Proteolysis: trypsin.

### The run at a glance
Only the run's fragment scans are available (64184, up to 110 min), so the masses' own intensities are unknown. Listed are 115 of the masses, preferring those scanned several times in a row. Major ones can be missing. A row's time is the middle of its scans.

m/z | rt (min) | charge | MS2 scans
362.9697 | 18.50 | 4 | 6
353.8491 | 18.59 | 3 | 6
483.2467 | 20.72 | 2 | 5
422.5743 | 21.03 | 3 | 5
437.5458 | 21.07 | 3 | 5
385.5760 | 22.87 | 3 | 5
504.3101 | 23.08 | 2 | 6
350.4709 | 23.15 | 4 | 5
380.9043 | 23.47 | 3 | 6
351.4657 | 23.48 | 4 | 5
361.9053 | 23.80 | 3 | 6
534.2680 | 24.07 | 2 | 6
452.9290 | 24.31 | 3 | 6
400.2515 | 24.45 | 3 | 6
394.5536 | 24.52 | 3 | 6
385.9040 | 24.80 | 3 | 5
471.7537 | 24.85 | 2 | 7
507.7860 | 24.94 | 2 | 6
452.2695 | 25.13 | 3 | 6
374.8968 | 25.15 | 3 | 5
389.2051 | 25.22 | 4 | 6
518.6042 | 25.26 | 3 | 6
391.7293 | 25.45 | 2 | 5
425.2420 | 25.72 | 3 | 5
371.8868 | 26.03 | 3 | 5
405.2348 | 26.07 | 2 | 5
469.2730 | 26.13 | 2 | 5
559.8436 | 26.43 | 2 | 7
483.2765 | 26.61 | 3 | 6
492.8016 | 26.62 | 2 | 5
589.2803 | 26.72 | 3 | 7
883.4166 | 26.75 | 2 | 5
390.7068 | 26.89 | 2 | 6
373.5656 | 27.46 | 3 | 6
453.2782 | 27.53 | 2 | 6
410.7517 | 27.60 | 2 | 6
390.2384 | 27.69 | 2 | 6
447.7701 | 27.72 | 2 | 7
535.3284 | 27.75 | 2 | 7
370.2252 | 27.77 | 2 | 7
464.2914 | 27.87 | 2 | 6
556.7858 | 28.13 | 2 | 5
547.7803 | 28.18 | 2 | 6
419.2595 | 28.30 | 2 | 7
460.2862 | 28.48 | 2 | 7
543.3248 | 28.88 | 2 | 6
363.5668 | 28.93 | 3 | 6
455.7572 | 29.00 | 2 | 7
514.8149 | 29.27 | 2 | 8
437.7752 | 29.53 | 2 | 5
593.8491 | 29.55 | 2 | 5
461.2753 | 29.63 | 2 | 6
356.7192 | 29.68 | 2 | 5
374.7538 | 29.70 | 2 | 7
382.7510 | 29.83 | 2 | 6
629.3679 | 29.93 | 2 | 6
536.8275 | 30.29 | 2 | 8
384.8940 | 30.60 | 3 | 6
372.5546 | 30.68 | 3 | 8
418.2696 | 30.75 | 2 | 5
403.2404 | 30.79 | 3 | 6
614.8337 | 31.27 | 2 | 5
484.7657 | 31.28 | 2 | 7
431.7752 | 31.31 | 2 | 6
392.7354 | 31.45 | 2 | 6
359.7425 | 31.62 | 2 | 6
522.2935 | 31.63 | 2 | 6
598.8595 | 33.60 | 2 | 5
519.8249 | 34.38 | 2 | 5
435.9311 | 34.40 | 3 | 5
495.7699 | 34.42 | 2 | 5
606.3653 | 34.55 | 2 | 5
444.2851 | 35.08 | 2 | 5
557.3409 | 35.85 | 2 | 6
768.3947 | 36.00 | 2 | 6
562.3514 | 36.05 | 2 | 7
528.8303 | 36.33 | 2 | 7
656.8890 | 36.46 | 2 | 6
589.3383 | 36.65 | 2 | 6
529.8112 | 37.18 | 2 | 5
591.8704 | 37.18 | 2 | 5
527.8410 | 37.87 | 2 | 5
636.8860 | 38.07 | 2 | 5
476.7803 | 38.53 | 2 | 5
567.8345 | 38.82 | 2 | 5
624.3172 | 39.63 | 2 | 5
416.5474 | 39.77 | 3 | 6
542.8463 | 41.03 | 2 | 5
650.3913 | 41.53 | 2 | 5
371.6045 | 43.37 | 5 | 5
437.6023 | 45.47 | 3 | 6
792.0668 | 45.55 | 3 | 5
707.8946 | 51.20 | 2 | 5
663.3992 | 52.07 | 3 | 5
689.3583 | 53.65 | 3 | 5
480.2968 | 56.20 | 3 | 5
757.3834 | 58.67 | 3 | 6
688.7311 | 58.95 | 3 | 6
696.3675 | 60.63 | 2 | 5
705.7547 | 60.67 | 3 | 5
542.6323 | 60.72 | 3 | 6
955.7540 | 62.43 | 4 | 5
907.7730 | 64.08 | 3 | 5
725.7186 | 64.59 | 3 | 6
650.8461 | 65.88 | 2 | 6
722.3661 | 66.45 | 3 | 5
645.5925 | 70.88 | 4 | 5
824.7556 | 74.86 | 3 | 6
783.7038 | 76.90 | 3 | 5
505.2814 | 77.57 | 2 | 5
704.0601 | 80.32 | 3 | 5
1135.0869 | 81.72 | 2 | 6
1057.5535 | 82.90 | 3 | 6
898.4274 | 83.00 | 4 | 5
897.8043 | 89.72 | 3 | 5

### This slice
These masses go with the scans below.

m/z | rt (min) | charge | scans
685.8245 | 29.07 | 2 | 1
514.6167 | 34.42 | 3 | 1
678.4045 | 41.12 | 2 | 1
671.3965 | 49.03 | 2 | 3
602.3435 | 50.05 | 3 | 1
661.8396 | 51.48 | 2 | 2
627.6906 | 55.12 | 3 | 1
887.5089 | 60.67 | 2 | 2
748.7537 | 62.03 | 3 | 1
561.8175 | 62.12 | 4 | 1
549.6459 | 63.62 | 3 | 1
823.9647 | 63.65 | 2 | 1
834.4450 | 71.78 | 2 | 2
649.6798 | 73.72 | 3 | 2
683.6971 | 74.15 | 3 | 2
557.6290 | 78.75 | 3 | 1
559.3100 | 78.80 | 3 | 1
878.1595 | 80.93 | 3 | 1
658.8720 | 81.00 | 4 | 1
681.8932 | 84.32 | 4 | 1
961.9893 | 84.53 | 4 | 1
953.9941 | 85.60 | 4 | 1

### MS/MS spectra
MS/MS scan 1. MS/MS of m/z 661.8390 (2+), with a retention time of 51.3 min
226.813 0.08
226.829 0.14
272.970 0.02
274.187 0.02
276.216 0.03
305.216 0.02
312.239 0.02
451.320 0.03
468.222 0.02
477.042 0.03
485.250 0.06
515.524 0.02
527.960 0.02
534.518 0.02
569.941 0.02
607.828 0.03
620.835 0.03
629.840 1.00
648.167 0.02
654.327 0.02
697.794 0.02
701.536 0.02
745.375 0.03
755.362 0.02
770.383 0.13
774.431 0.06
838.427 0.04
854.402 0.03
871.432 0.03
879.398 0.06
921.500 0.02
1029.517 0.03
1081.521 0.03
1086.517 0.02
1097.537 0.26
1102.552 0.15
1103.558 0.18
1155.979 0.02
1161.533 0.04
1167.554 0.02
Possible sequences:
1. [TMTpro]-M[Oxidation]TVGEFYR 90%
What each peak is: whole tag 305.216; y3-NH3 468.222; y3 485.250; precursor-CH4SO++ 629.840; y6 770.383; b5-CH4SO 774.431; b5 838.427; y7-NH3 854.402; y7 871.432; b6-CH4SO 921.500

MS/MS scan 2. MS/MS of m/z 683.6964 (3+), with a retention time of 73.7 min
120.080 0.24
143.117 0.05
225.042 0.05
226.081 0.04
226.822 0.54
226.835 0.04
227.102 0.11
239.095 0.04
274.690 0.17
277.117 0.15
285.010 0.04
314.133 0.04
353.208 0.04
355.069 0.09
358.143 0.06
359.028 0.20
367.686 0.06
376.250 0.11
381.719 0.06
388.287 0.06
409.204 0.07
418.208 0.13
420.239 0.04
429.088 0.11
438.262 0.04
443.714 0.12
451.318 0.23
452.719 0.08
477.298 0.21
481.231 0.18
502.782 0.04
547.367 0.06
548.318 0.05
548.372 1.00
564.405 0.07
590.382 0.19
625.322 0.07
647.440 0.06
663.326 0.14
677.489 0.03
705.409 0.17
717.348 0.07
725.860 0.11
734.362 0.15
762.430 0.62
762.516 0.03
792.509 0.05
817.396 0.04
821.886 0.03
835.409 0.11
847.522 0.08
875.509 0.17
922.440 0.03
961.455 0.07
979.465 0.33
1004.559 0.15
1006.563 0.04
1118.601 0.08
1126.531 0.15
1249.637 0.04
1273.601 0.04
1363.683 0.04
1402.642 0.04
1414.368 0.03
Possible sequences:
1. [TMTpro]-N[Deamidated]GGEATSGFFEVPK[TMTpro] 99%
What each peak is: immonium F 120.080; y2++ 274.690; b1 420.239; y1 451.318; y2 548.372; y3 647.440; b4 663.326; b5 734.362; b6-H2O 817.396; b6 835.409; b7 922.440; b8-H2O 961.455; b8 979.465; b9 1126.531; b10 1273.601; b11 1402.642

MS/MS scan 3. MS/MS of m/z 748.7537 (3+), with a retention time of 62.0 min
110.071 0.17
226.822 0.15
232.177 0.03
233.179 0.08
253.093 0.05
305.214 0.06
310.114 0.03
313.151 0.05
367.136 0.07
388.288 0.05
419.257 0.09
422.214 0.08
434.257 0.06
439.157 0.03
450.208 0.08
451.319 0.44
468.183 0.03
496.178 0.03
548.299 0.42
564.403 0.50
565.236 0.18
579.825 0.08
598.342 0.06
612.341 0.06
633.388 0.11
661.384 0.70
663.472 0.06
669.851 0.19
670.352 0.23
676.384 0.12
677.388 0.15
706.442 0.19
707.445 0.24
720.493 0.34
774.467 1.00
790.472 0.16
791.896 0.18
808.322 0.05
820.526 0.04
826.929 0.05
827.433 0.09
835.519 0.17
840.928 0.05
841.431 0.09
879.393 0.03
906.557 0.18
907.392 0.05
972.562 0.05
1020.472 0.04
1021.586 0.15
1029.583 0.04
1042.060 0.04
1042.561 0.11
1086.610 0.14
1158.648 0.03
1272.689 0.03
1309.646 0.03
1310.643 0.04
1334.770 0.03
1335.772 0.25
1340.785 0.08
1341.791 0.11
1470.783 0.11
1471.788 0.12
Possible sequences:
1. [TMTpro]-NEIIPTGGHDADGVLK[TMTpro] 99%
What each peak is: immonium H 110.071; internal HD 253.093; whole tag 305.214; internal GHD 310.114; internal PTGG 313.151; internal GGHD 367.136; b1 419.257; internal HDAD 439.157; internal PTGGH 450.208; y1 451.319; b2 548.299; y2 564.403; internal PTGGHD 565.236; y8++ 579.825; b9++ 612.341; a3 633.388; b3 661.384; y3 663.472; b10++ 669.851; b10++ 13C 670.352; y4 720.493; b4 774.467; y5 835.519; b14++ 840.928; b14++ 13C 841.431; y6 906.557; b6 972.562; y7 1021.586; b7 1029.583; b8 1086.610; y8 1158.648; y10 1272.689; y12 1470.783; y12 13C 1471.788

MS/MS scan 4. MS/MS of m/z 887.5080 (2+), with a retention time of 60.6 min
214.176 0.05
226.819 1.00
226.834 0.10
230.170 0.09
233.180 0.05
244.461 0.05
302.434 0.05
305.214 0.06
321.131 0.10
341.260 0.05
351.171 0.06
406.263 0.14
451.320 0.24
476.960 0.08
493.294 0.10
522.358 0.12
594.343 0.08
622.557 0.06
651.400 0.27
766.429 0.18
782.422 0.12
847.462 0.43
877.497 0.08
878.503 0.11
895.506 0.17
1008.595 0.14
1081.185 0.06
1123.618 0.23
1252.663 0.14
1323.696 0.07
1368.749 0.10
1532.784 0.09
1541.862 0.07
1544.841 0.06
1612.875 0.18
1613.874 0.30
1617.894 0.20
Possible sequences:
1. [TMTpro]-TSTTSLIDEAK[TMTpro] 99%
What each peak is: whole tag 305.214; b1 406.263; y1 451.320; b2 493.294; y2 522.358; b3 594.343; y3 651.400; y4 766.429; b5 782.422; b6-H2O 877.497; precursor-H2O++ 878.503; b6 895.506; b7 1008.595; b8 1123.618; b9 1252.663; b10 1323.696; y10 1368.749

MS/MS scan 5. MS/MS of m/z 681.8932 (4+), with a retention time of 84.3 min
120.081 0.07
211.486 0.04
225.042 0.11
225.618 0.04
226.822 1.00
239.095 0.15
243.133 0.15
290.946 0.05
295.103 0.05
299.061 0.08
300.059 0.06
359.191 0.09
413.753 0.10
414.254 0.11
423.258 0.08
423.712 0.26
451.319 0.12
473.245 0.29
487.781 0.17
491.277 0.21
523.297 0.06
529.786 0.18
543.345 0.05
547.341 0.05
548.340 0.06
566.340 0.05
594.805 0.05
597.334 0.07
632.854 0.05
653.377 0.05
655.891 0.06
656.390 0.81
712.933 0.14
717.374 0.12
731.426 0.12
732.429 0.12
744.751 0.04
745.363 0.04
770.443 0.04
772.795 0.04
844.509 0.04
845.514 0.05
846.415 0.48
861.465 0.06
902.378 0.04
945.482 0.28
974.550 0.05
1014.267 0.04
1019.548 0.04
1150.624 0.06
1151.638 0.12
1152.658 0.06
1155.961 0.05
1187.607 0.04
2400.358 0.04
Possible sequences:
1. [TMTpro]-ADPEEVLELLPEK[TMTpro]SDK[TMTpro] 99%
What each peak is: y1 451.319; b2 491.277; y4++ 543.345; y2-H2O 548.340; y3 653.377; y6++ 656.390; y7++ 712.933; b4 717.374; b5 846.415; internal PEK[TMTpro]SD 861.465; b6 945.482; b8 1187.607

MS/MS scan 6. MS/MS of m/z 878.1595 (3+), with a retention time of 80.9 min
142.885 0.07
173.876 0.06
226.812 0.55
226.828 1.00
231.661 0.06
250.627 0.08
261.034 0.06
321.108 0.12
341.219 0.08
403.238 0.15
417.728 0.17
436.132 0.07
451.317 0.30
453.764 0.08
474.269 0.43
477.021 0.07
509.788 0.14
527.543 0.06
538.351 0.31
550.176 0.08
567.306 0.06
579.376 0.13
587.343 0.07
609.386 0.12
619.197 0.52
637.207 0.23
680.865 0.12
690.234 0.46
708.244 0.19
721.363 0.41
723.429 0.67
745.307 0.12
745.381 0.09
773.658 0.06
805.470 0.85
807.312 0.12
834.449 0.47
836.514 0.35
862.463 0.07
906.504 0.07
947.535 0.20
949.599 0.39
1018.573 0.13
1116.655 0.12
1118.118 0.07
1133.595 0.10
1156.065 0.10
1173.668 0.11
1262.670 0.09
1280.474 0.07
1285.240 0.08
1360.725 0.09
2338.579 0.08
Possible sequences:
1. [TMTpro]-EGTELLADQVVGPLTPEQK[TMTpro] 99%
What each peak is: y4++ 403.238; y1 451.317; y5++ 453.764; y2 579.376; y8++ 587.343; b4 721.363; y4 805.470; b5 834.449; b6 947.535; b7 1018.573; y7 1116.655; b8 1133.595; y8 1173.668; b10 1360.725

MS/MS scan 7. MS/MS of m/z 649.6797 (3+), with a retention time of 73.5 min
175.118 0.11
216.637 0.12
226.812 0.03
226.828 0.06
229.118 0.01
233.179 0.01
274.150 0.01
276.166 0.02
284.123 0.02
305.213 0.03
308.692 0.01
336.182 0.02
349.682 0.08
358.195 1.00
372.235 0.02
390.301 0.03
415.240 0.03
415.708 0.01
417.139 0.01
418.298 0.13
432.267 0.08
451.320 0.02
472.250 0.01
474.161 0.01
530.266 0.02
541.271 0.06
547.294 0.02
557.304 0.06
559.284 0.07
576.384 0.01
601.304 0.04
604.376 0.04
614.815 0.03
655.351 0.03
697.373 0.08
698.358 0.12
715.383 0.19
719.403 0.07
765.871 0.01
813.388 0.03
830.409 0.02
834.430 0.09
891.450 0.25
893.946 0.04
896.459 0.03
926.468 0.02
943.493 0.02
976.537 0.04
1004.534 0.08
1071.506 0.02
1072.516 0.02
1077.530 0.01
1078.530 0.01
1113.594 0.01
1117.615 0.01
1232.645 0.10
Possible sequences:
1. [TMTpro]-LWDDGIIDPADTRR 65%
2. [TMTpro]-IWDDGIIDPADTRR 35%
The sequence fits with Ile and with Leu.
What each peak is for the leading candidate: y1 175.118; y3++ 216.637; internal ID 229.118; y4++ 274.150; internal DPA 284.123; whole tag 305.213; y6-NH3++ 349.682; y6++ 358.195; a1 390.301; y3-NH3 415.240; y7++ 415.708; internal WDD 417.139; b1 418.298; y3 432.267; y8++ 472.250; internal WDDG 474.161; y4-NH3 530.266; internal PADTR 541.271; y4 547.294; y10++ 557.304; a2 576.384; y5-NH3 601.304; b2 604.376; y11++ 614.815; y6-H2O 697.373; y6-NH3 698.358; y6 715.383; b3 719.403; y7-NH3 813.388; y7 830.409; b4 834.430; b5 891.450; y8-NH3 926.468; y8 943.493; a6 976.537; b6 1004.534; y10 1113.594; b7 1117.615; b8 1232.645

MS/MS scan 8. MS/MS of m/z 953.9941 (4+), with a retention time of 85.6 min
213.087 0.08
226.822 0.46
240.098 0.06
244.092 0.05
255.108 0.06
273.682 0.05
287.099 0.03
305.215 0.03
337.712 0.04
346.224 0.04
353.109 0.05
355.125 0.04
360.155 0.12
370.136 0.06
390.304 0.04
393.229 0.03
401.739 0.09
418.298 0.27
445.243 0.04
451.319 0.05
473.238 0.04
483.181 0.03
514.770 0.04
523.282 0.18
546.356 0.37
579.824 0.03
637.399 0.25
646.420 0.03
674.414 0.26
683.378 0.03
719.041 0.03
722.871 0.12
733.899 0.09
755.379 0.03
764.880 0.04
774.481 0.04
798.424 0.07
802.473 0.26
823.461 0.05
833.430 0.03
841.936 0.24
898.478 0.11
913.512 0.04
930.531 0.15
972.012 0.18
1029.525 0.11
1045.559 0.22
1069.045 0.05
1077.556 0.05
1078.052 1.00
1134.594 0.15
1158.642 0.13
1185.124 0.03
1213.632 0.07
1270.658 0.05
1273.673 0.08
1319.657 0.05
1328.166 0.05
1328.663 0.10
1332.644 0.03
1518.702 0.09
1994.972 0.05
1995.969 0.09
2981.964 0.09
Possible sequences:
1. [TMTpro]-IQQQQDIDNGTLPDFISETASIRDADWK[TMTpro] 99%
What each peak is: internal PD 213.087; internal QD 244.092; internal DNG 287.099; whole tag 305.215; internal PDF 360.155; a1 390.304; b1 418.298; y1 451.319; internal LPDF 473.238; b2 546.356; y2 637.399; a3 646.420; b3 674.414; y9++ 683.378; y16+++ 719.041; y10++ 733.899; a4 774.481; y11++ 798.424; b4 802.473; y4 823.461; y12-NH3++ 833.430; y12++ 841.936; y13++ 898.478; b5-NH3 913.512; b5 930.531; y14++ 972.012; y15++ 1029.525; b6 1045.559; y16-H2O++ 1069.045; y6-NH3 1077.556; y16++ 1078.052; y17++ 1134.594; b7 1158.642; y18++ 1185.124; y19++ 1213.632; y20++ 1270.658; b8 1273.673; y21-NH3++ 1319.657; y21++ 1328.166; y21++ 13C 1328.663

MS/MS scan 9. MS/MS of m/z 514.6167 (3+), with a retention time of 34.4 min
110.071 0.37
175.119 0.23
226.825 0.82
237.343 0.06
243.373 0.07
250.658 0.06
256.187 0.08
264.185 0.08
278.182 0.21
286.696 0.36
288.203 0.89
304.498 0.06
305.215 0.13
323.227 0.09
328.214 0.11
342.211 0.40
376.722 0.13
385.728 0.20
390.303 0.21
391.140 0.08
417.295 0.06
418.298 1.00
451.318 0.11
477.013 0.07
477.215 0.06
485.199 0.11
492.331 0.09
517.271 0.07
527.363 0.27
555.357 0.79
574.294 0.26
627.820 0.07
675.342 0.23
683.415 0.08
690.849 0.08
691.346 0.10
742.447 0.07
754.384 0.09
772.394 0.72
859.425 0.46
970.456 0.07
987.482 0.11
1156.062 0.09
Possible sequences:
1. [TMTpro]-LHQSPTGNDIR 80%
2. [TMTpro]-IHQSPTGNDIR 20%
The sequence fits with Ile and with Leu.
What each peak is for the leading candidate: immonium H 110.071; y1 175.119; b2++ 278.182; y2 288.203; whole tag 305.215; b3++ 342.211; b4-H2O++ 376.722; b4++ 385.728; a1 390.303; b1 418.298; internal PTGND 485.199; y4 517.271; a2 527.363; b2 555.357; y5 574.294; b9++ 627.820; y6 675.342; b3 683.415; y7-H2O 754.384; y7 772.394; y8 859.425; y9-NH3 970.456; y9 987.482

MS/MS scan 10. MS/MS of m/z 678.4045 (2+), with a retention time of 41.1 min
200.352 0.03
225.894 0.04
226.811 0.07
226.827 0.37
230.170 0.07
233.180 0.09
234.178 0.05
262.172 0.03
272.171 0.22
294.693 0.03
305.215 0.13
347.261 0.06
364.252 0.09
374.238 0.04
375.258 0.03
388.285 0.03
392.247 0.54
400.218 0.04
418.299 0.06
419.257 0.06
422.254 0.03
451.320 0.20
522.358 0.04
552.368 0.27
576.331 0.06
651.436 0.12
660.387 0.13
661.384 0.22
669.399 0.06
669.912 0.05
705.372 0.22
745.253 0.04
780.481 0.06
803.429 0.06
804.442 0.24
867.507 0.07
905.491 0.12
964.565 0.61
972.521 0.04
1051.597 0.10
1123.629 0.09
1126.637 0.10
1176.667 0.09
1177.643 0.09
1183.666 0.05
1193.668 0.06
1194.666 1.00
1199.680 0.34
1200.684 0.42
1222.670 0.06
Possible sequences:
1. [TMTpro]-SPSEVTK[TMTpro] 99%
What each peak is: whole tag 305.215; a1 364.252; b1 392.247; y1 451.320; y2 552.368; b3 576.331; y3 651.436; precursor-H2O++ 669.399; b4 705.372; y4 780.481; b5 804.442; y5 867.507; b6 905.491; y6 964.565

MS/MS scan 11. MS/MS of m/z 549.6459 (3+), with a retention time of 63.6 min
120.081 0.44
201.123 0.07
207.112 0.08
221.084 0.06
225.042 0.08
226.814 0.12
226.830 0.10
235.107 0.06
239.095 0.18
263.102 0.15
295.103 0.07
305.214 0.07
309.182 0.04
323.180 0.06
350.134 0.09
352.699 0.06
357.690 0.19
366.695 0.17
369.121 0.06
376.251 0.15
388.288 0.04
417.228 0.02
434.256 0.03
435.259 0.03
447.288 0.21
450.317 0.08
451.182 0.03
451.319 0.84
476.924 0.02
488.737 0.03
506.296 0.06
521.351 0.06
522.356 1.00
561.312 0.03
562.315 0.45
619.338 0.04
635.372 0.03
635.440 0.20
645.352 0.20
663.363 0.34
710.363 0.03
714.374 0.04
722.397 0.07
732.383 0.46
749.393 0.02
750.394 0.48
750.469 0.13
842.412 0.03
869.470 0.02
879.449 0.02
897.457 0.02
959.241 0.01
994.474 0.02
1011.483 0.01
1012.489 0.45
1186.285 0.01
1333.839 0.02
Possible sequences:
1. [TMTpro]-AADTSFDLAK[TMTpro] 99%
What each peak is: immonium F 120.081; internal SF-CO 207.112; internal SF 235.107; internal FD 263.102; whole tag 305.214; internal SFD 350.134; b1 376.251; b2 447.288; internal DTSF 451.182; y1 451.319; y2 522.356; b3 562.315; y3 635.440; b4-H2O 645.352; b4 663.363; a5 722.397; b5-H2O 732.383; b5 750.394; y4 750.469; a6 869.470; b6-H2O 879.449; b6 897.457; b7-H2O 994.474; b7 1012.489

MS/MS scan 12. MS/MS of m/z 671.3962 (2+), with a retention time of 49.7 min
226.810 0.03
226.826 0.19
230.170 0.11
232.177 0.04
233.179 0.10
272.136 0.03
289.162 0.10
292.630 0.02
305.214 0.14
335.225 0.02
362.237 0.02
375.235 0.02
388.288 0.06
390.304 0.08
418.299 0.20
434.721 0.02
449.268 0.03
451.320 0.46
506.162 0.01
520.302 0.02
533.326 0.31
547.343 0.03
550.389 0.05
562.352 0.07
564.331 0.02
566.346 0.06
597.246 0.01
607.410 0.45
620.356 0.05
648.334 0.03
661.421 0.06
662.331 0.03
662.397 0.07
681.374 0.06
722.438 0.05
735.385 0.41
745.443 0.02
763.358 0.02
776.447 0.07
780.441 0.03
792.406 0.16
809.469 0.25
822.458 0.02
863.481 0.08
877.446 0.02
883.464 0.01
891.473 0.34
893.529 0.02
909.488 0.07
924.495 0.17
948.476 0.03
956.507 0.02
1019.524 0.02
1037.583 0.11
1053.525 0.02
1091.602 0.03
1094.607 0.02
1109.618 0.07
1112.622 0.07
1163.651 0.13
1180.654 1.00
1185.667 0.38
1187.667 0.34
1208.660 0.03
Possible sequences:
1. [TMTpro]-LDSDGVK[TMTpro] 99%
What each peak is: whole tag 305.214; a1 390.304; b1 418.299; y1 451.320; b2 533.326; y2 550.389; y3 607.410; b3 620.356; precursor-H2O++ 662.397; y4 722.438; b4 735.385; b5 792.406; y5 809.469; a6 863.481; b6 891.473; y6 924.495

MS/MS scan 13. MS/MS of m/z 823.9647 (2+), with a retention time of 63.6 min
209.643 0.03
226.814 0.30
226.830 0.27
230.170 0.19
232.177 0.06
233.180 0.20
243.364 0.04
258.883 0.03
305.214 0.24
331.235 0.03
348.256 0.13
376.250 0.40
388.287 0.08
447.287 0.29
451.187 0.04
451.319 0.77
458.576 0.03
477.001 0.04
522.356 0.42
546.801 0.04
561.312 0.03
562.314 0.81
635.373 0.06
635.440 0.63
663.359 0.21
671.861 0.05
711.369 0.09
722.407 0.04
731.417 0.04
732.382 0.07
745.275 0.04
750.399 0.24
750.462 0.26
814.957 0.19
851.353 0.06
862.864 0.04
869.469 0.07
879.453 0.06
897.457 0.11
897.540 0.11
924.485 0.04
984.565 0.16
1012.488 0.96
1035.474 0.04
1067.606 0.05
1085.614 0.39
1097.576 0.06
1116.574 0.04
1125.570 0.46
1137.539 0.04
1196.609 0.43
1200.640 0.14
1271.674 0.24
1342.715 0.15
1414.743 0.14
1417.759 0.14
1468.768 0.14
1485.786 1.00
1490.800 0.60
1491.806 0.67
Same neutral mass as scan 11, in a different charge state and at about the same time. Shared peaks include that scan's b4, b5, b6, b7, y1, y2, y3 and y4.
Possible sequences:
1. [TMTpro]-AADTSFDLAK[TMTpro] 99%
What each peak is: whole tag 305.214; a1 348.256; b1 376.250; b2 447.287; y1 451.319; y2 522.356; b3 562.314; y3 635.440; b4 663.359; b5-H2O 732.382; b5 750.399; y4 750.462; precursor-H2O++ 814.957; a6 869.469; b6-H2O 879.453; b6 897.457; y5 897.540; y6 984.565; b7 1012.488; y7-H2O 1067.606; y7 1085.614; a8 1097.576; b8 1125.570; b9 1196.609; y8 1200.640; y9 1271.674

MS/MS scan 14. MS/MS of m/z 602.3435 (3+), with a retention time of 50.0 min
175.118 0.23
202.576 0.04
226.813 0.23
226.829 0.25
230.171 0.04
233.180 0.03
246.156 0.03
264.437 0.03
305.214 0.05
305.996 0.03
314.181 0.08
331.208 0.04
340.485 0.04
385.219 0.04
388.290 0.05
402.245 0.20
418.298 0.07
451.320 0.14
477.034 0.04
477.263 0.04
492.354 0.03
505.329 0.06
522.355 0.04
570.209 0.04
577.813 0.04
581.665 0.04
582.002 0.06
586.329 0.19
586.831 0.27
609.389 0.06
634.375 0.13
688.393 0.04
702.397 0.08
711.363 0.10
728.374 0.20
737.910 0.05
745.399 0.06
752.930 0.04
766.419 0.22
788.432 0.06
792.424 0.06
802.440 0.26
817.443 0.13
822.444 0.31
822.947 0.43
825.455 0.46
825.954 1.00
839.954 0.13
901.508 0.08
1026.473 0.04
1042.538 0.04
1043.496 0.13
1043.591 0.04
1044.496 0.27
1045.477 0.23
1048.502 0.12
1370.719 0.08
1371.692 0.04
Possible sequences:
1. [TMTpro]-ISENRVGLTEAGVR 65%
2. [TMTpro]-ISENRVGITEAGVR 35%
The sequence fits with Ile and with Leu.
What each peak is for the leading candidate: y1 175.118; whole tag 305.214; y3-NH3 314.181; y3 331.208; y4-NH3 385.219; y4 402.245; b1 418.298; b2 505.329; y11-NH3++ 577.813; y11++ 586.329; y11++ 13C 586.831; b3 634.375; b10++ 702.397; b11++ 737.910; b12++ 766.419; y8 802.440; y9 901.508

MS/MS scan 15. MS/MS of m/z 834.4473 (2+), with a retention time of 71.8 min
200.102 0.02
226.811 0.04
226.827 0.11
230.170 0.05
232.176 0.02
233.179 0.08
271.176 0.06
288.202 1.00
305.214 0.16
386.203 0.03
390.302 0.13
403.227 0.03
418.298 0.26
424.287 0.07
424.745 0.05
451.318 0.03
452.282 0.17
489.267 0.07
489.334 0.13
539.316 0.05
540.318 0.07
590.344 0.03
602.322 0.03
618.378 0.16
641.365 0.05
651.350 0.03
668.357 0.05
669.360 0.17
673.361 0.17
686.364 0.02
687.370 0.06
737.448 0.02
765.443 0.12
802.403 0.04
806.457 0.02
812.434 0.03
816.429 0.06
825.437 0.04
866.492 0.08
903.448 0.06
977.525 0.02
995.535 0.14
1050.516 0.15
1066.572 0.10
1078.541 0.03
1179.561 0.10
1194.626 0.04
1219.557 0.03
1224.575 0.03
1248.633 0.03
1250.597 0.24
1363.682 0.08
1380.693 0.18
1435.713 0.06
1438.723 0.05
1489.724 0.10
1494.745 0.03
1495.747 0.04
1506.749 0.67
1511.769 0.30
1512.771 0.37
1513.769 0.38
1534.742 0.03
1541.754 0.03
Possible sequences:
1. [TMTpro]-LAEFTEAQADLR 99%
What each peak is: internal AQ 200.102; y2-NH3 271.176; y2 288.202; whole tag 305.214; y3-NH3 386.203; a1 390.302; y3 403.227; b1 418.298; b2 489.334; y5 602.322; b3 618.378; y6 673.361; a4 737.448; b4 765.443; y7 802.403; precursor-H2O++ 825.437; b5 866.492; y8 903.448; b6-H2O 977.525; b6 995.535; y9 1050.516; b7 1066.572; y10 1179.561; b8 1194.626; b9-NH3 1248.633; y11 1250.597; b10 1380.693

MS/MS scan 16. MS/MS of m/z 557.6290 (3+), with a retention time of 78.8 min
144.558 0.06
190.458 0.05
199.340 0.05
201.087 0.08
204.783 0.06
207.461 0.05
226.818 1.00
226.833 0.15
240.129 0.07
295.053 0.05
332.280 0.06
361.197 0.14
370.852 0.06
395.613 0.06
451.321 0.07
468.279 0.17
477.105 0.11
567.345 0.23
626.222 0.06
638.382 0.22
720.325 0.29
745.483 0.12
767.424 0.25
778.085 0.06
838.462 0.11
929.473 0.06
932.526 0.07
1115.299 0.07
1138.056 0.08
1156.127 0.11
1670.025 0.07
Possible sequences:
1. [TMTpro]-YVAEAITEEWR 99%
What each peak is: y2 361.197; b1 468.279; b2 567.345; b3 638.382; y5 720.325; b4 767.424; b5 838.462

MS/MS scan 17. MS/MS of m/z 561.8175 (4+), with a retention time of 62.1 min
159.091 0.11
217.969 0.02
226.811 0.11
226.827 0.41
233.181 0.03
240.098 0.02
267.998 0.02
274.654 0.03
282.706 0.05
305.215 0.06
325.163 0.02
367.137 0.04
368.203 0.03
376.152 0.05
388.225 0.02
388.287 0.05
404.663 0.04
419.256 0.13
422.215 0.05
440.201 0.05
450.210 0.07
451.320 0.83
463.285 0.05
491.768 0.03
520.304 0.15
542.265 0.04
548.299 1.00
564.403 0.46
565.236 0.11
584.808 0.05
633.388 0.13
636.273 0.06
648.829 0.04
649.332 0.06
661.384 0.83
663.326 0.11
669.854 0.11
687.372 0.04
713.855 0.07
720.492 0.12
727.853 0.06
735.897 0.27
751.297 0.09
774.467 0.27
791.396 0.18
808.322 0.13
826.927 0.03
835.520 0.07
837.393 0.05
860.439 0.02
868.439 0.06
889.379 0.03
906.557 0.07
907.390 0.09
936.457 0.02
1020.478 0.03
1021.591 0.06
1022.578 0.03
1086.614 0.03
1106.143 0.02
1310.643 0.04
The same neutral mass as scan 3, in a different charge state and at about the same time. Recurring here: scan 3's b8, b10++, y1, y2, y4, y5, y6 and y7.
Possible sequences:
1. [TMTpro]-NEIIPTGGHDADGVLK[TMTpro] 99%
What each peak is: y2++ 282.706; whole tag 305.215; internal GGHD 367.137; b1 419.256; internal PTGGH 450.210; y1 451.320; a2 520.304; b2 548.299; y2 564.403; internal PTGGHD 565.236; a3 633.388; b3 661.384; b10++ 669.854; y11++ 687.372; y4 720.492; y12++ 735.897; b4 774.467; b13++ 791.396; y5 835.520; y6 906.557; y7 1021.591; b8 1086.614

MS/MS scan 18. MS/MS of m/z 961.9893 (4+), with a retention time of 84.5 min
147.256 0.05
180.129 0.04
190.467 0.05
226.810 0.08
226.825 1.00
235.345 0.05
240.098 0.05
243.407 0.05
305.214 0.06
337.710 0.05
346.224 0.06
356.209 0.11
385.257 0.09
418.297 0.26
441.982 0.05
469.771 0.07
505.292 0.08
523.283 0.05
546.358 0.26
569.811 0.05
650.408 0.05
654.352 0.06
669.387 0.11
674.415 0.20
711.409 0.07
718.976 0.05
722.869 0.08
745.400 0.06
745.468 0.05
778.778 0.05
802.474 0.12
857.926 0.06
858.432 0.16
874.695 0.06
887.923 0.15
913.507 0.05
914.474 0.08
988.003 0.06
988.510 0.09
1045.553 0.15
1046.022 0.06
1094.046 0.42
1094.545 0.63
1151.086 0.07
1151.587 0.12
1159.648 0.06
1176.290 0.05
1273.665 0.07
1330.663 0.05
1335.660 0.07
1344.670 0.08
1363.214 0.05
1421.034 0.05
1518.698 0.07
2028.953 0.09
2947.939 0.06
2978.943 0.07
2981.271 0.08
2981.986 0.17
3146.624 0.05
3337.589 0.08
Possible sequences:
1. [TMTpro]-IQQQQDIDNGTLPDFISETASIRDADW[Dioxidation]K[TMTpro] 40%
What each peak is: whole tag 305.214; b1 418.297; b2 546.358; y2 669.387; b3 674.415; b4 802.474; y12++ 857.926; b5-NH3 913.507; y13++ 914.474; y14++ 988.003; y14++ 13C 988.510; b6 1045.553; y16++ 1094.046; y16++ 13C 1094.545; b8 1273.665; y21-NH3++ 1335.660

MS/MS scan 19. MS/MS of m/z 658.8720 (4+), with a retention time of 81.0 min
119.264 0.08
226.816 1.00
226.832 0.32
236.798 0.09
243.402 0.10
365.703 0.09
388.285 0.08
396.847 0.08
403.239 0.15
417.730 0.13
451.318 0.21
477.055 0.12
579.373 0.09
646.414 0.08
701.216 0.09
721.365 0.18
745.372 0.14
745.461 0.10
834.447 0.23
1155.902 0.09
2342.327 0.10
The same neutral mass as scan 6, at another charge and at about the same time. Recurring here: scan 6's b4, b5, y1, y2 and y4++.
Possible sequences:
1. [TMTpro]-EGTELLADQVVGPLTPEQK[TMTpro] 90%
What each peak is: y4++ 403.239; y1 451.318; y2 579.373; b4 721.365; b5 834.447

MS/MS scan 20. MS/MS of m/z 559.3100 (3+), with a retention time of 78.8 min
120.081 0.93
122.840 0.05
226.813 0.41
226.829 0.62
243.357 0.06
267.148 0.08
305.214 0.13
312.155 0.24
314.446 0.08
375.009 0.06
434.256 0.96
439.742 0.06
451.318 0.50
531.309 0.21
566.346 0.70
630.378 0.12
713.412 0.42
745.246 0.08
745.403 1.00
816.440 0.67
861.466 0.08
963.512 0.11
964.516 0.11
Possible sequences:
1. [TMTpro]-EPVDAFFDK[TMTpro] 99%
What each peak is: immonium F 120.081; whole tag 305.214; internal PVD 312.155; b1 434.256; y1 451.318; b2 531.309; y2 566.346; b3 630.378; y3 713.412; b4 745.403; b5 816.440; b6 963.512; b6 13C 964.516

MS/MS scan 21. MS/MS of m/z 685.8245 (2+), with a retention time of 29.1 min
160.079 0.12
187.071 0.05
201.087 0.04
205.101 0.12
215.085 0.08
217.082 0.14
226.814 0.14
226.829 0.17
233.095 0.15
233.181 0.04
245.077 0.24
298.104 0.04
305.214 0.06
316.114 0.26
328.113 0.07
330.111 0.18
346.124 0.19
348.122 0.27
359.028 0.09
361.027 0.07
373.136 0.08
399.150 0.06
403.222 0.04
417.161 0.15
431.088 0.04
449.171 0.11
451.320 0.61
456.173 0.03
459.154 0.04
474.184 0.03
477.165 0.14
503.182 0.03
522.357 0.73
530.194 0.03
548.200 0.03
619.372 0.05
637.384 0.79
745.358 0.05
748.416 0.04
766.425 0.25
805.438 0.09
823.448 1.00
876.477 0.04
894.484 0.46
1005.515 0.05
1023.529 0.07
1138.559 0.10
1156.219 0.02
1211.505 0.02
Possible sequences:
1. MTDEAGEDAK[TMTpro] 99%
What each peak is: internal GE 187.071; internal EA 201.087; a2 205.101; b2-H2O 215.085; internal TD 217.082; b2 233.095; internal DE 245.077; internal DEA-H2O 298.104; whole tag 305.214; internal DEA 316.114; internal TDE-H2O 328.113; b3-H2O 330.111; internal TDE 346.124; b3 348.122; internal DEAG 373.136; y5-H2O++ 403.222; internal TDEA 417.161; a4 449.171; y1 451.320; b4-H2O 459.154; b4 477.165; y2 522.357; b5-H2O 530.194; b5 548.200; y3-H2O 619.372; y3 637.384; y4-H2O 748.416; y4 766.425; y5-H2O 805.438; y5 823.448; y6-H2O 876.477; y6 894.484; y7-H2O 1005.515; y7 1023.529; y8 1138.559

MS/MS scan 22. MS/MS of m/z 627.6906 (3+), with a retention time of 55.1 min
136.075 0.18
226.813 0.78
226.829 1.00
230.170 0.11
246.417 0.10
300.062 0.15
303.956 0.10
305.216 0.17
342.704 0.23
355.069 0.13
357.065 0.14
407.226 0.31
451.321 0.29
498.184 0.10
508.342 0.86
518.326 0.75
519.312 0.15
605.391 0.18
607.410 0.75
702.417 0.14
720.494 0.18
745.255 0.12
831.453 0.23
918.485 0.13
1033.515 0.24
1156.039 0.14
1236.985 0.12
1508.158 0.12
Possible sequences:
1. [TMTpro]-VNPSQ[Deamidated]SDQIVGK[TMTpro] 95%
What each peak is: whole tag 305.216; y1 451.321; y2 508.342; b2 518.326; y3 607.410; b4 702.417; y4 720.494; b5 831.453; b6 918.485; b7 1033.515

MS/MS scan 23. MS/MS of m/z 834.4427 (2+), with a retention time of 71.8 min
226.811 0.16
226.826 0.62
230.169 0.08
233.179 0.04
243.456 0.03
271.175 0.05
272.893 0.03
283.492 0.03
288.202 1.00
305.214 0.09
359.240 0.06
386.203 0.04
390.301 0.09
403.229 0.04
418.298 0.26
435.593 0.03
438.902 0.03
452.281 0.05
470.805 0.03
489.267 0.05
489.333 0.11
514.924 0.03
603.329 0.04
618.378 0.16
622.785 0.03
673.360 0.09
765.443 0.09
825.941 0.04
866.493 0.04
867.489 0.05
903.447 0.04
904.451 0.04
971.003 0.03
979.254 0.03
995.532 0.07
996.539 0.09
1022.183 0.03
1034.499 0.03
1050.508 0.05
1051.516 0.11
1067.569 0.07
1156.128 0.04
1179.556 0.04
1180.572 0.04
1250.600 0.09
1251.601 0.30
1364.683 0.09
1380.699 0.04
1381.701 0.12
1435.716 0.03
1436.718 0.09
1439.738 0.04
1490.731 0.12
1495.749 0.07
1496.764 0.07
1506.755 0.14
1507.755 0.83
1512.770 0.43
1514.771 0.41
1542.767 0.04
The same precursor as scan 15 and at about the same time. Shared peaks include scan 15's b10, y2, y3, y6, y8, y9, y10 and y11.
Possible sequences:
1. [TMTpro]-LAEFTEAQADLR 90%
What each peak is: y2-NH3 271.175; y2 288.202; whole tag 305.214; y3-NH3 386.203; a1 390.301; y3 403.229; b1 418.298; b2 489.333; b3 618.378; y6 673.360; b4 765.443; precursor-NH3++ 825.941; b5 866.493; y8 903.447; y8 13C 904.451; b6 995.532; y9 1050.508; y10 1179.556; y11 1250.600; b10 1380.699

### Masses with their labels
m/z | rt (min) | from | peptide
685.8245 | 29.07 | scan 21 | MTDEAGEDAK[TMTpro]
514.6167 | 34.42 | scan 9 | [TMTpro]-LHQSPTGNDIR (I or L uncertain)
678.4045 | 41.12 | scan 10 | [TMTpro]-SPSEVTK[TMTpro]
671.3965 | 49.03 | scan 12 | [TMTpro]-LDSDGVK[TMTpro]
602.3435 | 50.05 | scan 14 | [TMTpro]-ISENRVGLTEAGVR (I or L uncertain)
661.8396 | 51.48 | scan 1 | [TMTpro]-M[Oxidation]TVGEFYR
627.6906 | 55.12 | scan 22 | [TMTpro]-VNPSQ[Deamidated]SDQIVGK[TMTpro]
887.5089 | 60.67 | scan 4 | [TMTpro]-TSTTSLIDEAK[TMTpro]
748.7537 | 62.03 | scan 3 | [TMTpro]-NEIIPTGGHDADGVLK[TMTpro]
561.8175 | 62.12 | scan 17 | [TMTpro]-NEIIPTGGHDADGVLK[TMTpro]
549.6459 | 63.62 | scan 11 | [TMTpro]-AADTSFDLAK[TMTpro]
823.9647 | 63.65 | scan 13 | [TMTpro]-AADTSFDLAK[TMTpro]
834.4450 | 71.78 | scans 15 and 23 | [TMTpro]-LAEFTEAQADLR
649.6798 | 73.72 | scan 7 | [TMTpro]-LWDDGIIDPADTRR (I or L uncertain)
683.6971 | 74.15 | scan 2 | [TMTpro]-N[Deamidated]GGEATSGFFEVPK[TMTpro]
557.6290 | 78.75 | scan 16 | [TMTpro]-YVAEAITEEWR
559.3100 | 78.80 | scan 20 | [TMTpro]-EPVDAFFDK[TMTpro]
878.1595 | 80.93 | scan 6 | [TMTpro]-EGTELLADQVVGPLTPEQK[TMTpro]
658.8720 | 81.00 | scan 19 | [TMTpro]-EGTELLADQVVGPLTPEQK[TMTpro]
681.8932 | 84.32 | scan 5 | [TMTpro]-ADPEEVLELLPEK[TMTpro]SDK[TMTpro]
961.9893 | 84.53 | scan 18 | [TMTpro]-IQQQQDIDNGTLPDFISETASIRDADW[Dioxidation]K[TMTpro] (only a guess)
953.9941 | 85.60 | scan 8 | [TMTpro]-IQQQQDIDNGTLPDFISETASIRDADWK[TMTpro]